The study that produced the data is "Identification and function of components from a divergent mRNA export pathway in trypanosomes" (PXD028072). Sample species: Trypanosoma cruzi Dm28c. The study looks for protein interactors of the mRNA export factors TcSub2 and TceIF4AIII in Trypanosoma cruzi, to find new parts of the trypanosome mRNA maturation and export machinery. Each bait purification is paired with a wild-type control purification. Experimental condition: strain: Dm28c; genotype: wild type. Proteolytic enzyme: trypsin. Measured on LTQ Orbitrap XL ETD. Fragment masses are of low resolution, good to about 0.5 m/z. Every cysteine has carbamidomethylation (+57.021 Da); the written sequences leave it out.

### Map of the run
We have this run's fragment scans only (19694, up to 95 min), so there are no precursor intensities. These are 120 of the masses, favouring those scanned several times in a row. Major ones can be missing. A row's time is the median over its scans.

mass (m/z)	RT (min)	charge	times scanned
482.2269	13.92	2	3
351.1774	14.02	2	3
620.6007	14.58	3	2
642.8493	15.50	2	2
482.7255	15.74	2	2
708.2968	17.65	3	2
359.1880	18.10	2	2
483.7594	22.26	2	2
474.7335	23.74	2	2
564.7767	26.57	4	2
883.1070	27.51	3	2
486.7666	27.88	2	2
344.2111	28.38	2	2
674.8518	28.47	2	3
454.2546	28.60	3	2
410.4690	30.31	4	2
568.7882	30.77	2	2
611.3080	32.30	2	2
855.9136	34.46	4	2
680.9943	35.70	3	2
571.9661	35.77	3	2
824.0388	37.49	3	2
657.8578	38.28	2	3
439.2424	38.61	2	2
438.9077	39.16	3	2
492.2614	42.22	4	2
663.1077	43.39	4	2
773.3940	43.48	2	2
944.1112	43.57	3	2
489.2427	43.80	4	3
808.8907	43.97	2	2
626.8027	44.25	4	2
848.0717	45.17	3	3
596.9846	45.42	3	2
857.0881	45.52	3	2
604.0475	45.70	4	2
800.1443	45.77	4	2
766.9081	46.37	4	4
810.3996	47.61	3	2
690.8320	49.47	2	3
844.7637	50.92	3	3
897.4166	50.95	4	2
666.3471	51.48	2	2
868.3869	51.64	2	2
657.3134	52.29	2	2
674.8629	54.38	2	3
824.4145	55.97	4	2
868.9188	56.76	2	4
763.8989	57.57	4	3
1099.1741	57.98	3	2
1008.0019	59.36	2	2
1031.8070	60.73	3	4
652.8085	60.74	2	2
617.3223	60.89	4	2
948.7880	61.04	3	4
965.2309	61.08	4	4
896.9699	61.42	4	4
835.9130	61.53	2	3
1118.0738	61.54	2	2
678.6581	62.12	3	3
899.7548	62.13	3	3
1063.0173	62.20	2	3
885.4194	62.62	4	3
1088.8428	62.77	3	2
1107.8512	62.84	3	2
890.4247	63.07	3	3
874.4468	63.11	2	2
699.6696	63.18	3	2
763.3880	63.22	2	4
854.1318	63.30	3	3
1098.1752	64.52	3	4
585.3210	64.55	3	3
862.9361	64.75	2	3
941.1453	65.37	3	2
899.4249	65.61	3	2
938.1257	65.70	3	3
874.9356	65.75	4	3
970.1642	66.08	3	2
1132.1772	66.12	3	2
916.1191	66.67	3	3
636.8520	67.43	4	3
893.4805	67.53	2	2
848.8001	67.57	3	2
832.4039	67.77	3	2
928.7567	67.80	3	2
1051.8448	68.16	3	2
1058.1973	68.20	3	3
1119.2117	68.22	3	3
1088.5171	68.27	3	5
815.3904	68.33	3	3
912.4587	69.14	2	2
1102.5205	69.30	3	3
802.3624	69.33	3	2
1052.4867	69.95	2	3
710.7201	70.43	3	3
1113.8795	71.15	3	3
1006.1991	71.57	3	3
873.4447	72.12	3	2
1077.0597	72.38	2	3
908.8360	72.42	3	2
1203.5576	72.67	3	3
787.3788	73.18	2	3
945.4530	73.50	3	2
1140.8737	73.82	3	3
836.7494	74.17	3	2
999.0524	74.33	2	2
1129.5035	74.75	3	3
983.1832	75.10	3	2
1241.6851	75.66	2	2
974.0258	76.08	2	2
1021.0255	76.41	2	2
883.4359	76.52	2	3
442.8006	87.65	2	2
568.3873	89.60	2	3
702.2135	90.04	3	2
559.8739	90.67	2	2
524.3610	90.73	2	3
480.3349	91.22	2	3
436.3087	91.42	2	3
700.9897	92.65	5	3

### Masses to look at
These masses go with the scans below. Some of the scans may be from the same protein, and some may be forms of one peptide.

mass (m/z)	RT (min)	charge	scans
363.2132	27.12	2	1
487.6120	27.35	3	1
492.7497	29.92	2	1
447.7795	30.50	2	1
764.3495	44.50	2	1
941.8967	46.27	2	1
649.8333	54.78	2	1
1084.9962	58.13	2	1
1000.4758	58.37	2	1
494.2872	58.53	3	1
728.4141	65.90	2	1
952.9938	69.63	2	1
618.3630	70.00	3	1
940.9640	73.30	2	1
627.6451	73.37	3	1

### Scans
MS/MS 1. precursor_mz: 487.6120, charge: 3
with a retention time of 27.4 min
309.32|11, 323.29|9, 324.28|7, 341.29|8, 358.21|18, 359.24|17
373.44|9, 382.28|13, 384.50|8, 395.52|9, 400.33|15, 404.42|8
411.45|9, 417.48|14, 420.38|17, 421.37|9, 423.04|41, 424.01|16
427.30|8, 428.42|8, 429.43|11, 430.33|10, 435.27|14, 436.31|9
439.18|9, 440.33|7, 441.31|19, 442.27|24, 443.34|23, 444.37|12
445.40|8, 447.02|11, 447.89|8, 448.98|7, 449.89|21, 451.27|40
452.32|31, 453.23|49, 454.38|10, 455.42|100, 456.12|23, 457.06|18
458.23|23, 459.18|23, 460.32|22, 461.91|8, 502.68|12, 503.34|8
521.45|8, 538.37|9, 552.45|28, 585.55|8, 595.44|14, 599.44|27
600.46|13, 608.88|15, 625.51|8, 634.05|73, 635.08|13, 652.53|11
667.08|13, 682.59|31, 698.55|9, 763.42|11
Match: PPPQSQQVLKPNK (confidence 0.99)
Protein: Putative AAA ATPase (C4B63_192g3, A0A2V2ULM3)
Assigned peaks:
358.21: y3+
382.28: b7++
420.38: b4+
423.04: y11+++ or b8-H2O++
455.42: y12+++
521.45: y9++
552.45: b10++
585.55: y10++
599.44: y5+
600.46: y5+ isotope
634.05: y11++
682.59: y12++
698.55: y6+
763.42: b7+

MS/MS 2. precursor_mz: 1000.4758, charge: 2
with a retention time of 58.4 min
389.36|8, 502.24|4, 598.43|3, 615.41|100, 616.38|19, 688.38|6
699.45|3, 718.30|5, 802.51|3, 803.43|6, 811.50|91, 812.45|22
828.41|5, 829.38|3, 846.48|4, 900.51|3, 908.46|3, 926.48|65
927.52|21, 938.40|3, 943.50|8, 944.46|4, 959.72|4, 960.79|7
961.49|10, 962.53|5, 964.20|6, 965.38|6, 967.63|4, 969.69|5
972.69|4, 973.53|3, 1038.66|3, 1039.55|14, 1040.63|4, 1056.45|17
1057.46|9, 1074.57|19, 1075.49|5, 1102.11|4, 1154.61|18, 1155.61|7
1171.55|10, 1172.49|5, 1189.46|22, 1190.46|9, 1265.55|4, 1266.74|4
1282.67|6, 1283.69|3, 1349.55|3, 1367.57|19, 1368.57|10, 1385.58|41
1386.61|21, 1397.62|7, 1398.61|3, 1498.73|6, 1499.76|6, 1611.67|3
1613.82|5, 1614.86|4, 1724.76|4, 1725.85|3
Match: DGTLDTDQDIDPVPEITR (confidence 0.99)
Protein: Putative AAA ATPase (C4B63_192g3, A0A2V2ULM3)
Assigned peaks:
389.36: y3+
502.24: b5+
615.41: y5+
616.38: y5+ isotope
699.45: y12++
718.30: b7+
811.50: y7+
812.45: y7+ isotope
828.41: b8-H2O+
846.48: b8+
908.46: y8-H2O+
926.48: y8+
927.52: y8+ isotope
961.49: b9+
962.53: b9+ isotope
1039.55: y9+
1040.63: y9+ isotope
1056.45: b10-H2O+
1074.57: b10+
1075.49: b10+ isotope
1154.61: y10+
1155.61: y10+ isotope
1171.55: b11-H2O+
1189.46: b11+
1190.46: b11+ isotope
1265.55: y11-NH3+
1266.74: y11-NH3+ isotope
1282.67: y11+
1283.69: y11+ isotope
1367.57: b13-H2O+
1385.58: b13+
1386.61: b13+ isotope
1397.62: y12+
1398.61: y12+ isotope
1498.73: y13+
1499.76: y13+ isotope
1611.67: b15+
1613.82: y14+
1614.86: y14+ isotope
1724.76: b16+
1725.85: b16+ isotope

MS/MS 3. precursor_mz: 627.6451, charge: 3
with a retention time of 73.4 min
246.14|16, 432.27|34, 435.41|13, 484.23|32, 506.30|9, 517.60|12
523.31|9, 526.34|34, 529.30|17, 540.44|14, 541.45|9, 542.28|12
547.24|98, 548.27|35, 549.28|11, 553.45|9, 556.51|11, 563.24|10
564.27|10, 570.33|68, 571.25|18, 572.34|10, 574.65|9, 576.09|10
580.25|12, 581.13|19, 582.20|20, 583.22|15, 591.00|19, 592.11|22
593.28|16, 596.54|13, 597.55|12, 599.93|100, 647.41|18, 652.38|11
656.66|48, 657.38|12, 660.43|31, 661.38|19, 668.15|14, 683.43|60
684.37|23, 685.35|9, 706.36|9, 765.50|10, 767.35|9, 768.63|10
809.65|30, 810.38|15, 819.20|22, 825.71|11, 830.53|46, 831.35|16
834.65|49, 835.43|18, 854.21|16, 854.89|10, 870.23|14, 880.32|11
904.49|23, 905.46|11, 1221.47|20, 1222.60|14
Match: AAAPCVLFFDELDSVAR (confidence 0.99)
Protein: Putative AAA ATPase (C4B63_192g3, A0A2V2ULM3)
Assigned peaks:
246.14: y2+
432.27: y4+
526.34: y9++
529.30: y5-H2O+
542.28: a6+
547.24: y5+
548.27: y5+ isotope
570.33: b6+
571.25: b6+ isotope
591.00: y10-H2O++
599.93: y10++
656.66: y11++
660.43: y6+
668.15: b12++
683.43: b7+
684.37: b7+ isotope
809.65: b15-H2O++
830.53: b8+
831.35: b8+ isotope
834.65: y14++
854.21: b16++
870.23: y15++
904.49: y8+

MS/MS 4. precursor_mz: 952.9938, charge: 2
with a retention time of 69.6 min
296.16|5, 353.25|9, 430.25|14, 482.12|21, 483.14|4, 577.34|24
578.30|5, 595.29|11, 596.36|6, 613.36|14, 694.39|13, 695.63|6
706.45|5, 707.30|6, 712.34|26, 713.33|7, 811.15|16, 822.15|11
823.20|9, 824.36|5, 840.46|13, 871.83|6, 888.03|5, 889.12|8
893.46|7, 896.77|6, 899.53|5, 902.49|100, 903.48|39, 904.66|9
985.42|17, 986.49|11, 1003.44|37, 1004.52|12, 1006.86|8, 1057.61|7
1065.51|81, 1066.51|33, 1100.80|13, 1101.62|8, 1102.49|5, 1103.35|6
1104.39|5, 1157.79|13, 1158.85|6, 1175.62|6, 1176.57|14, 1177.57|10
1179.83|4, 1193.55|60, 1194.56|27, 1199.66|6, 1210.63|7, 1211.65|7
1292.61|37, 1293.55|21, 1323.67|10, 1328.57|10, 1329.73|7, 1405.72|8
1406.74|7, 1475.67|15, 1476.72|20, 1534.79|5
Match: ELQELVQYPVEFPWK (confidence 0.99)
Protein: Putative AAA ATPase (C4B63_192g3, A0A2V2ULM3)
Assigned peaks:
353.25: b3-H2O+
430.25: y3+
482.12: b4-H2O+
577.34: y4+
578.30: y4+ isotope
595.29: b5-H2O+
613.36: b5+
694.39: b6-H2O+
706.45: y5+
712.34: b6+
713.33: b6+ isotope
840.46: b7+
902.49: y7+
903.48: y7+ isotope
985.42: b8-H2O+
1003.44: b8+
1004.52: b8+ isotope
1065.51: y8+
1066.51: y8+ isotope
1175.62: y9-H2O+
1176.57: y9-NH3+
1177.57: y9-NH3+ isotope
1193.55: y9+
1194.56: y9+ isotope
1199.66: b10+
1292.61: y10+
1293.55: y10+ isotope
1328.57: b11+
1329.73: b11+ isotope
1405.72: y11+
1406.74: y11+ isotope
1475.67: b12+
1534.79: y12+

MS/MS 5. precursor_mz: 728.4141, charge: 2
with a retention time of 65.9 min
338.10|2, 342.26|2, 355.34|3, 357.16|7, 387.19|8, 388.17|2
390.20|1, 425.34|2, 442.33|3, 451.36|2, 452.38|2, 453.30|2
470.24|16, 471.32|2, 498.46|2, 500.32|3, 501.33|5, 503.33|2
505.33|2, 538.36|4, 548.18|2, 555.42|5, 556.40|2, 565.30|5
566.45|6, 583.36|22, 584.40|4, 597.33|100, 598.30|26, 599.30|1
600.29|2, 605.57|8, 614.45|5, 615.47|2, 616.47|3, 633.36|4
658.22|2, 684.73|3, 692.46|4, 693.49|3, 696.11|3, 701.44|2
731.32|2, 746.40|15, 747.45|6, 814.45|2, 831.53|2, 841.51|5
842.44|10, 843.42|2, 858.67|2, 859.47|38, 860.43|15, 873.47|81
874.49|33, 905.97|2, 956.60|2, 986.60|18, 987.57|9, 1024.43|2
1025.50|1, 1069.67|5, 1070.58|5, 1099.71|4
Match: LDQLIYIPLPDR (confidence 0.99)
Protein: Putative AAA ATPase (C4B63_192g3, A0A2V2ULM3)
Assigned peaks:
357.16: b3+
387.19: y3+
388.17: y3+ isotope
442.33: a4+
453.30: b4-NH3+
470.24: b4+
471.32: b4+ isotope
500.32: y4+
555.42: a5+
565.30: b5-H2O+
566.45: b5-NH3+
583.36: b5+
584.40: b5+ isotope
597.33: y5+
598.30: y5+ isotope
605.57: y10-H2O++
614.45: y10++
692.46: y6-H2O+
746.40: b6+
747.45: b6+ isotope
831.53: a7+
841.51: b7-H2O+
842.44: b7-NH3+
843.42: b7-NH3+ isotope
859.47: b7+
860.43: b7+ isotope
873.47: y7+
874.49: y7+ isotope
986.60: y8+
987.57: y8+ isotope
1069.67: b9+
1099.71: y9+

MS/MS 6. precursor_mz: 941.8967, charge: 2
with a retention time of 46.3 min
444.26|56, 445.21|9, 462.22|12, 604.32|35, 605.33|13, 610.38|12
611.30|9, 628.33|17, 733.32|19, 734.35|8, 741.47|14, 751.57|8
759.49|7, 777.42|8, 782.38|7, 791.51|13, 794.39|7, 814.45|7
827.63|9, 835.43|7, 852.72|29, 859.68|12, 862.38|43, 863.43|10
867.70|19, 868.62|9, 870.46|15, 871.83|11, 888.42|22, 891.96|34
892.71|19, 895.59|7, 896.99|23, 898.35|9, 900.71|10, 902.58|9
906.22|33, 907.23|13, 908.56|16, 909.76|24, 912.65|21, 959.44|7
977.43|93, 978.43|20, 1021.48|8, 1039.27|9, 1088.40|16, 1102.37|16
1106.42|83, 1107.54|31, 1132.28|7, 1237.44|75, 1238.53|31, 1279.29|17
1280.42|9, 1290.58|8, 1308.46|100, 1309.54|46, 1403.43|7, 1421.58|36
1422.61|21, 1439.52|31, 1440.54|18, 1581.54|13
Match: STICIAMEDEECPEAK (confidence 0.99)
Protein: Putative AAA ATPase (C4B63_192g3, A0A2V2ULM3)
Assigned peaks:
444.26: y4+
445.21: y4+ isotope
462.22: b4+
604.32: y5+
605.33: y5+ isotope
610.38: y10-H2O++
628.33: b6-H2O+
733.32: y6+
734.35: y6+ isotope
759.49: b7-H2O+
777.42: b7+
782.38: y13-H2O++
791.51: y13++
862.38: y7+
863.43: y7+ isotope
888.42: b8-H2O+
898.35: y15++
959.44: y8-H2O+
977.43: y8+
978.43: y8+ isotope
1021.48: b9+
1088.40: y9-H2O+
1106.42: y9+
1107.54: y9+ isotope
1237.44: y10+
1238.53: y10+ isotope
1290.58: y11-H2O+
1308.46: y11+
1309.54: y11+ isotope
1403.43: y12-H2O+
1421.58: y12+
1422.61: y12+ isotope
1439.52: b12+
1440.54: b12+ isotope
1581.54: y13+

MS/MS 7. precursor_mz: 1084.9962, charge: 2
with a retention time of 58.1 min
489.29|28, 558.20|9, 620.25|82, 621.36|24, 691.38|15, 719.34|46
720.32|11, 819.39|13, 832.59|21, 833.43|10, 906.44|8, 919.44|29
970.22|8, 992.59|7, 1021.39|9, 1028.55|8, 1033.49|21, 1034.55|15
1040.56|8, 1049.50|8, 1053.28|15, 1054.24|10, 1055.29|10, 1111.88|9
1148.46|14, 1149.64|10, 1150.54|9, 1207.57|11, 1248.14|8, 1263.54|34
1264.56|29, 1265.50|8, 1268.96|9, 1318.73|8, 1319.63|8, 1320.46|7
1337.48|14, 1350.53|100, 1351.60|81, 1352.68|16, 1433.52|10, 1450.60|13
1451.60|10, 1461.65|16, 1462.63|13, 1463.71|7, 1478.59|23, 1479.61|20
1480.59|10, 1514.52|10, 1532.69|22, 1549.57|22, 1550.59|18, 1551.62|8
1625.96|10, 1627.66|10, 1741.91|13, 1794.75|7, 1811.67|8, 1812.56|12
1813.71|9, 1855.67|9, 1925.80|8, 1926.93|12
Match: LVTDDFQSDDNSLVMMNPK (confidence 0.99)
Protein: Putative AAA ATPase (C4B63_192g3, A0A2V2ULM3)
Assigned peaks:
489.29: y4+
620.25: y5+
621.36: y5+ isotope
691.38: b6+
719.34: y6+
720.32: y6+ isotope
819.39: b7+
906.44: b8+
919.44: y8+
1021.39: b9+
1028.55: y18++
1033.49: y9+
1034.55: y9+ isotope
1148.46: y10+
1149.64: y10+ isotope
1263.54: y11+
1264.56: y11+ isotope
1337.48: b12+
1350.53: y12+
1351.60: y12+ isotope
1433.52: b13-NH3+
1450.60: b13+
1451.60: b13+ isotope
1461.65: y13-NH3+
1462.63: y13-NH3+ isotope
1478.59: y13+
1479.61: y13+ isotope
1532.69: b14-NH3+
1549.57: b14+
1550.59: b14+ isotope
1794.75: b16-NH3+
1811.67: b16+
1855.67: y16+
1925.80: b17+

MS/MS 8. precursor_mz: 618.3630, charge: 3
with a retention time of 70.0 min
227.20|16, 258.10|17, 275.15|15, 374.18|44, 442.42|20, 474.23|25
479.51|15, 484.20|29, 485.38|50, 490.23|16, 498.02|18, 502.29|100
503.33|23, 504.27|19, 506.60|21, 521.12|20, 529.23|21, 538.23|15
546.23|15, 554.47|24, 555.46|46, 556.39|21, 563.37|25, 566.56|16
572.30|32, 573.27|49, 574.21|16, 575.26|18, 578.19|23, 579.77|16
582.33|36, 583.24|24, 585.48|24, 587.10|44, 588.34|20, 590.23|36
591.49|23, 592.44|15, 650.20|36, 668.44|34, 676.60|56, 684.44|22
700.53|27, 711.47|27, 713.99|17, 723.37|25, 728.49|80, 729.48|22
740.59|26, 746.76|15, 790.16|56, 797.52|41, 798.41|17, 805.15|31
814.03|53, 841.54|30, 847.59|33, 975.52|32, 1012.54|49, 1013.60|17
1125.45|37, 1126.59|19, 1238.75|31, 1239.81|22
Match: IIDAAALESQLLLQVQK (confidence 0.99)
Protein: 4E-interacting protein (C3747_1g170, A0A2V2XMK2)
Assigned peaks:
227.20: b2+
275.15: y2+
374.18: y3+
484.20: b5+ or y4-H2O+
485.38: y8++
498.02: b10-H2O++
502.29: y4+
503.33: y4+ isotope
529.23: y9++
554.47: b11-H2O++
555.46: b6+
556.39: b6+ isotope
563.37: b11++
650.20: y11++
668.44: b7+
676.60: b13++
711.47: y6-NH3+
728.49: y6+
729.48: y6+ isotope
740.59: b14++
790.16: b15++
797.52: b8+
798.41: b8+ isotope
814.03: y15++
841.54: y7+
1012.54: b10+
1013.60: b10+ isotope
1238.75: b12+
1239.81: b12+ isotope

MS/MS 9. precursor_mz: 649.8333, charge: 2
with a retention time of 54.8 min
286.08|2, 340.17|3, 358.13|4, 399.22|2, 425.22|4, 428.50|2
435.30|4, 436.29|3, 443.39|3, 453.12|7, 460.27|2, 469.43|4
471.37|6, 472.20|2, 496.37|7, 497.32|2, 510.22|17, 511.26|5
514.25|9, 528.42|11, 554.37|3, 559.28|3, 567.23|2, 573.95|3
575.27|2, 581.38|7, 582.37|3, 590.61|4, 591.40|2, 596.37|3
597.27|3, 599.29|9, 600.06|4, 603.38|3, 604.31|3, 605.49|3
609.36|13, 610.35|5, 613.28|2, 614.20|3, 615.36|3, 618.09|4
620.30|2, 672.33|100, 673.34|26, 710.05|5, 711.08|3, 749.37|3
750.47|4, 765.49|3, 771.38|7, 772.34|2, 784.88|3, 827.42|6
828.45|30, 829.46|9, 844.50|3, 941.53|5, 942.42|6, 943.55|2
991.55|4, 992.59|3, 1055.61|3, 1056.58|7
Match: EIDIGVPDDIGR (confidence 0.99)
Protein: Putative AAA ATPase (C4B63_192g3, A0A2V2ULM3)
Assigned peaks:
340.17: b3-H2O+
358.13: b3+
460.27: y4+
510.22: b5-H2O+
528.42: b5+
575.27: y5+
599.29: a6+
609.36: b6-H2O+
610.35: b6-H2O+ isotope
672.33: y6+
673.34: y6+ isotope
771.38: y7+
772.34: y7+ isotope
828.45: y8+
829.46: y8+ isotope
941.53: y9+
1056.58: y10+

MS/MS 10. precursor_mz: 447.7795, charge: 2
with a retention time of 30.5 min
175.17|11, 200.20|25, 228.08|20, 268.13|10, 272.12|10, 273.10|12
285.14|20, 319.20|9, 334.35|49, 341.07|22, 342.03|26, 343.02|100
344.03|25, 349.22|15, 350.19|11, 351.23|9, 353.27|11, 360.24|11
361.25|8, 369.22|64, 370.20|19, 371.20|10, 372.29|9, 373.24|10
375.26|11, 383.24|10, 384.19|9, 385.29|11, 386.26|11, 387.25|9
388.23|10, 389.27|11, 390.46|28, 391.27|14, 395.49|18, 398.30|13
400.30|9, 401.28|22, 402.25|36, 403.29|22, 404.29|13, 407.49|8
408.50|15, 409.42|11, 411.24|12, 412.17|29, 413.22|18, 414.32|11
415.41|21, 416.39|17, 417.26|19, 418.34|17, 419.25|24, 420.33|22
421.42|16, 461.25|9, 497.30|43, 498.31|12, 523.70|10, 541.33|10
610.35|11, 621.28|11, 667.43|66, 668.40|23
Match: NIGIKPPR (confidence 0.99)
Protein: Putative AAA ATPase (C4B63_192g3, A0A2V2ULM3)
Assigned peaks:
175.17: y1+
200.20: a2+
228.08: b2+
268.13: b3-NH3+
272.12: y2+
285.14: b3+
334.35: y6++
369.22: y3+
370.20: y3+ isotope
398.30: b4+
497.30: y4+
498.31: y4+ isotope
610.35: y5+
667.43: y6+
668.40: y6+ isotope

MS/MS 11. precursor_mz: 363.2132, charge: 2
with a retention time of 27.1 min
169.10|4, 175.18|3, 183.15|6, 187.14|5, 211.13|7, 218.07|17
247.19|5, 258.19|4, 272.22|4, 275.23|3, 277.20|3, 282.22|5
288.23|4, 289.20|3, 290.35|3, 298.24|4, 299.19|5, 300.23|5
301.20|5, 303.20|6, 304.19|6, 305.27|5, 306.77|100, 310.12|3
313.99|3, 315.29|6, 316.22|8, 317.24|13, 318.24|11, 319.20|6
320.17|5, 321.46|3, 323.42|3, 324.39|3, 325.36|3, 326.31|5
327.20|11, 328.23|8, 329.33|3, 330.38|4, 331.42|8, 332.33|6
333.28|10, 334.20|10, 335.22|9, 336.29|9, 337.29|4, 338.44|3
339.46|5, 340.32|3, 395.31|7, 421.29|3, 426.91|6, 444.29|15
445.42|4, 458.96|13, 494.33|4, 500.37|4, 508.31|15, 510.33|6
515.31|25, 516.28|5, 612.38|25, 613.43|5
Match: LPAPEAK (confidence 0.90)
Protein: Transmembrane protein (C3747_20g11, A0A2V2XDT7)
Assigned peaks:
183.15: a2+
211.13: b2+
218.07: y2+
282.22: b3+
306.77: y6++
444.29: y4+
445.42: y4+ isotope
508.31: b5+
515.31: y5+
516.28: y5+ isotope
612.38: y6+
613.43: y6+ isotope

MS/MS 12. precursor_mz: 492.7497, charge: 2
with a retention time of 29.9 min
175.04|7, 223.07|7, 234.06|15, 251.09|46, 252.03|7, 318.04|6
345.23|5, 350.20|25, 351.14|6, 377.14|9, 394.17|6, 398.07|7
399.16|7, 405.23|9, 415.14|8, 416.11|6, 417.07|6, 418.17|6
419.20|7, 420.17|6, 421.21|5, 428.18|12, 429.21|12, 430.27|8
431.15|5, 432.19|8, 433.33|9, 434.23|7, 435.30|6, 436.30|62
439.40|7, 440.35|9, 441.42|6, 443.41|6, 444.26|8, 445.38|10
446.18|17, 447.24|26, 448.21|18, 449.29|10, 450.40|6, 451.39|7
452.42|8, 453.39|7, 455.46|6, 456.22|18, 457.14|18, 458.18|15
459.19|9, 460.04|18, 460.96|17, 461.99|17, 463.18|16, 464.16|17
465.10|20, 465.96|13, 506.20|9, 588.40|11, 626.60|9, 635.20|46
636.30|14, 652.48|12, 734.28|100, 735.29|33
Match: LHVEEAMR (confidence 0.99)
Protein: Putative AAA ATPase (C4B63_192g3, A0A2V2ULM3)
Assigned peaks:
175.04: y1+
223.07: a2+
251.09: b2+
350.20: b3+
351.14: b3+ isotope
377.14: y3+
436.30: y7++
506.20: y4+
635.20: y5+
636.30: y5+ isotope
734.28: y6+
735.29: y6+ isotope

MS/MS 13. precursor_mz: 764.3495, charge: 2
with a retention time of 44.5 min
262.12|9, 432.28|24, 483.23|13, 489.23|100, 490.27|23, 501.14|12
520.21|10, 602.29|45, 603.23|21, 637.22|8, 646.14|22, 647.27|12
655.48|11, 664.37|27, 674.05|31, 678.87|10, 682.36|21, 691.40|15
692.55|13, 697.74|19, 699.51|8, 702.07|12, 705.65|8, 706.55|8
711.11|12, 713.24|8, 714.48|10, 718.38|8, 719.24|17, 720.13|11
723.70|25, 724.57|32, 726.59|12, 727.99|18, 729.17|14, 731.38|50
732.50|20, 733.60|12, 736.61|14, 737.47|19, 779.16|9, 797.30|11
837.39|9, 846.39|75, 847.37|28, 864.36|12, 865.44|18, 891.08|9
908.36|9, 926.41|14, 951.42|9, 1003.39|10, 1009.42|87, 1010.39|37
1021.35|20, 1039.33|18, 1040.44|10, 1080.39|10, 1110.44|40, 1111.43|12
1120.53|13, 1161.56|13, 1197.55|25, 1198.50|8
Match: AGSDSTYDEIGGLSR (confidence 0.99)
Protein: Proteasome regulatory ATPase subunit 2 (TCDM_02904, V5BKL6)
Assigned peaks:
262.12: y2+
432.28: y4+
489.23: y5+
490.27: y5+ isotope
501.14: b6-H2O+
602.29: y6+
603.23: y6+ isotope
682.36: b7+
731.38: y7+
732.50: y7+ isotope
779.16: b8-H2O+
797.30: b8+
846.39: y8+
847.37: y8+ isotope
908.36: b9-H2O+
926.41: b9+
1009.42: y9+
1010.39: y9+ isotope
1021.35: b10-H2O+
1039.33: b10+
1040.44: b10+ isotope
1110.44: y10+
1111.43: y10+ isotope
1197.55: y11+
1198.50: y11+ isotope

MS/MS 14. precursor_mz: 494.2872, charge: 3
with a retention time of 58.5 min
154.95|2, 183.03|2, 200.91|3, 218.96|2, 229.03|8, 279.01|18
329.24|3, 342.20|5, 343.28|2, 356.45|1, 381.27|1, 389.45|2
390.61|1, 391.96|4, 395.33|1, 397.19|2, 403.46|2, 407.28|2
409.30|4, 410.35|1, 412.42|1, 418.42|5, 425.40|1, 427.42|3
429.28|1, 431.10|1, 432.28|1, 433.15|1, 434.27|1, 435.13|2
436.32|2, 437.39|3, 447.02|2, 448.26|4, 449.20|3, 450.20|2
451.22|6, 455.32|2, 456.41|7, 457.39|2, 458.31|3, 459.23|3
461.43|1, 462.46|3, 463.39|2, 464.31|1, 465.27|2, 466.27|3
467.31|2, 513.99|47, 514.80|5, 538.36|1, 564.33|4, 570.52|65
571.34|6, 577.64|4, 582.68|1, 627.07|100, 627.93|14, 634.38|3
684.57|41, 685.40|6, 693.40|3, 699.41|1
Match: IDILDEALLRPGR (confidence 0.95)
Protein: Proteasome regulatory ATPase subunit 2 (TCDM_02904, V5BKL6)
Assigned peaks:
229.03: b2+
329.24: y3+
342.20: b3+
391.96: y7++
455.32: b4+
456.41: y8++
513.99: y9++
570.52: y10++
627.07: y11++
684.57: y12++

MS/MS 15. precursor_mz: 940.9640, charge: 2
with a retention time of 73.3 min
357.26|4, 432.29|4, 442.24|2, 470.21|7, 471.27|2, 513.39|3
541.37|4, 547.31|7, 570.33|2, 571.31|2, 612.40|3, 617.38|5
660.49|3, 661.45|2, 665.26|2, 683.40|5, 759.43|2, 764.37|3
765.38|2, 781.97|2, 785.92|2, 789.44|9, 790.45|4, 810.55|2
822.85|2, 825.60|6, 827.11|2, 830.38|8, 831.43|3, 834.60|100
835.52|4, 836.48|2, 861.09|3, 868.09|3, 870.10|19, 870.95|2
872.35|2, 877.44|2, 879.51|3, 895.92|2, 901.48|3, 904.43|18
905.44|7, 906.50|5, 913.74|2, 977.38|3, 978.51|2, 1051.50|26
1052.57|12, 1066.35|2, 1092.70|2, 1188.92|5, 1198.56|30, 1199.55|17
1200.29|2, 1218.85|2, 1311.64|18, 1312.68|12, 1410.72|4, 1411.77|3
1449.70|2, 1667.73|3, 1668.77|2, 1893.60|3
The same neutral mass as scan 3, at another charge and at about the same time. Recurring here: scan 3's b7+, b8+, y4+, y5+, y6+, y8+, y14++ and y15++.
Match: AAAPCVLFFDELDSVAR (confidence 0.99)
Protein: Putative AAA ATPase (C4B63_192g3, A0A2V2ULM3)
Assigned peaks:
432.29: y4+
547.31: y5+
660.49: y6+
683.40: b7+
789.44: y7+
790.45: y7+ isotope
830.38: b8+
831.43: b8+ isotope
834.60: y14++
861.09: y15-H2O++
870.10: y15++
904.43: y8+
977.38: b9+
978.51: b9+ isotope
1051.50: y9+
1052.57: y9+ isotope
1092.70: b10+
1198.56: y10+
1199.55: y10+ isotope
1311.64: y11+
1312.68: y11+ isotope
1410.72: y12+
1411.77: y12+ isotope
1449.70: b13+
1667.73: y14+
1668.77: y14+ isotope

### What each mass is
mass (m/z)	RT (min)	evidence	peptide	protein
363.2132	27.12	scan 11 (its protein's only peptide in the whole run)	LPAPEAK	Transmembrane protein (A0A2V2XDT7) (rests on one peptide)
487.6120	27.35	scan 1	PPPQSQQVLKPNK	Putative AAA ATPase (A0A2V2ULM3)
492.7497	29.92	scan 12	LHVEEAMR	Putative AAA ATPase (A0A2V2ULM3)
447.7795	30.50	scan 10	NIGIKPPR	Putative AAA ATPase (A0A2V2ULM3)
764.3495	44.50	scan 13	AGSDSTYDEIGGLSR	Proteasome regulatory ATPase subunit 2 (V5BKL6)
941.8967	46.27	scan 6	STICIAMEDEECPEAK	Putative AAA ATPase (A0A2V2ULM3)
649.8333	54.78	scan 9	EIDIGVPDDIGR	Putative AAA ATPase (A0A2V2ULM3)
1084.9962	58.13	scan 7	LVTDDFQSDDNSLVMMNPK	Putative AAA ATPase (A0A2V2ULM3)
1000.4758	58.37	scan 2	DGTLDTDQDIDPVPEITR	Putative AAA ATPase (A0A2V2ULM3)
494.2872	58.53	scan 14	IDILDEALLRPGR	Proteasome regulatory ATPase subunit 2 (V5BKL6)
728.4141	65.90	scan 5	LDQLIYIPLPDR	Putative AAA ATPase (A0A2V2ULM3)
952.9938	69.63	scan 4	ELQELVQYPVEFPWK	Putative AAA ATPase (A0A2V2ULM3)
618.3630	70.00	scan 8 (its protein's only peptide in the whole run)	IIDAAALESQLLLQVQK	4E-interacting protein (A0A2V2XMK2) (rests on one peptide)
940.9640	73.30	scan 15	AAAPCVLFFDELDSVAR	Putative AAA ATPase (A0A2V2ULM3)
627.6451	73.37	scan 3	AAAPCVLFFDELDSVAR	Putative AAA ATPase (A0A2V2ULM3)

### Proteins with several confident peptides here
- Scans 1, 2, 3, 4, 5, 6, 7, 9, 10, 12 and 15: 10 peptides of Putative AAA ATPase (C4B63_192g3, A0A2V2ULM3). These scans cover residues 2-33, 55-70, 220-227, 354-365, 476-490, 556-572, 625-636 and 701-726 of its 778 residues.
- Scans 13 and 14: 2 peptides of Proteasome regulatory ATPase subunit 2 (TCDM_02904, V5BKL6). These scans cover residues 139-153 and 296-308 of its 404 residues.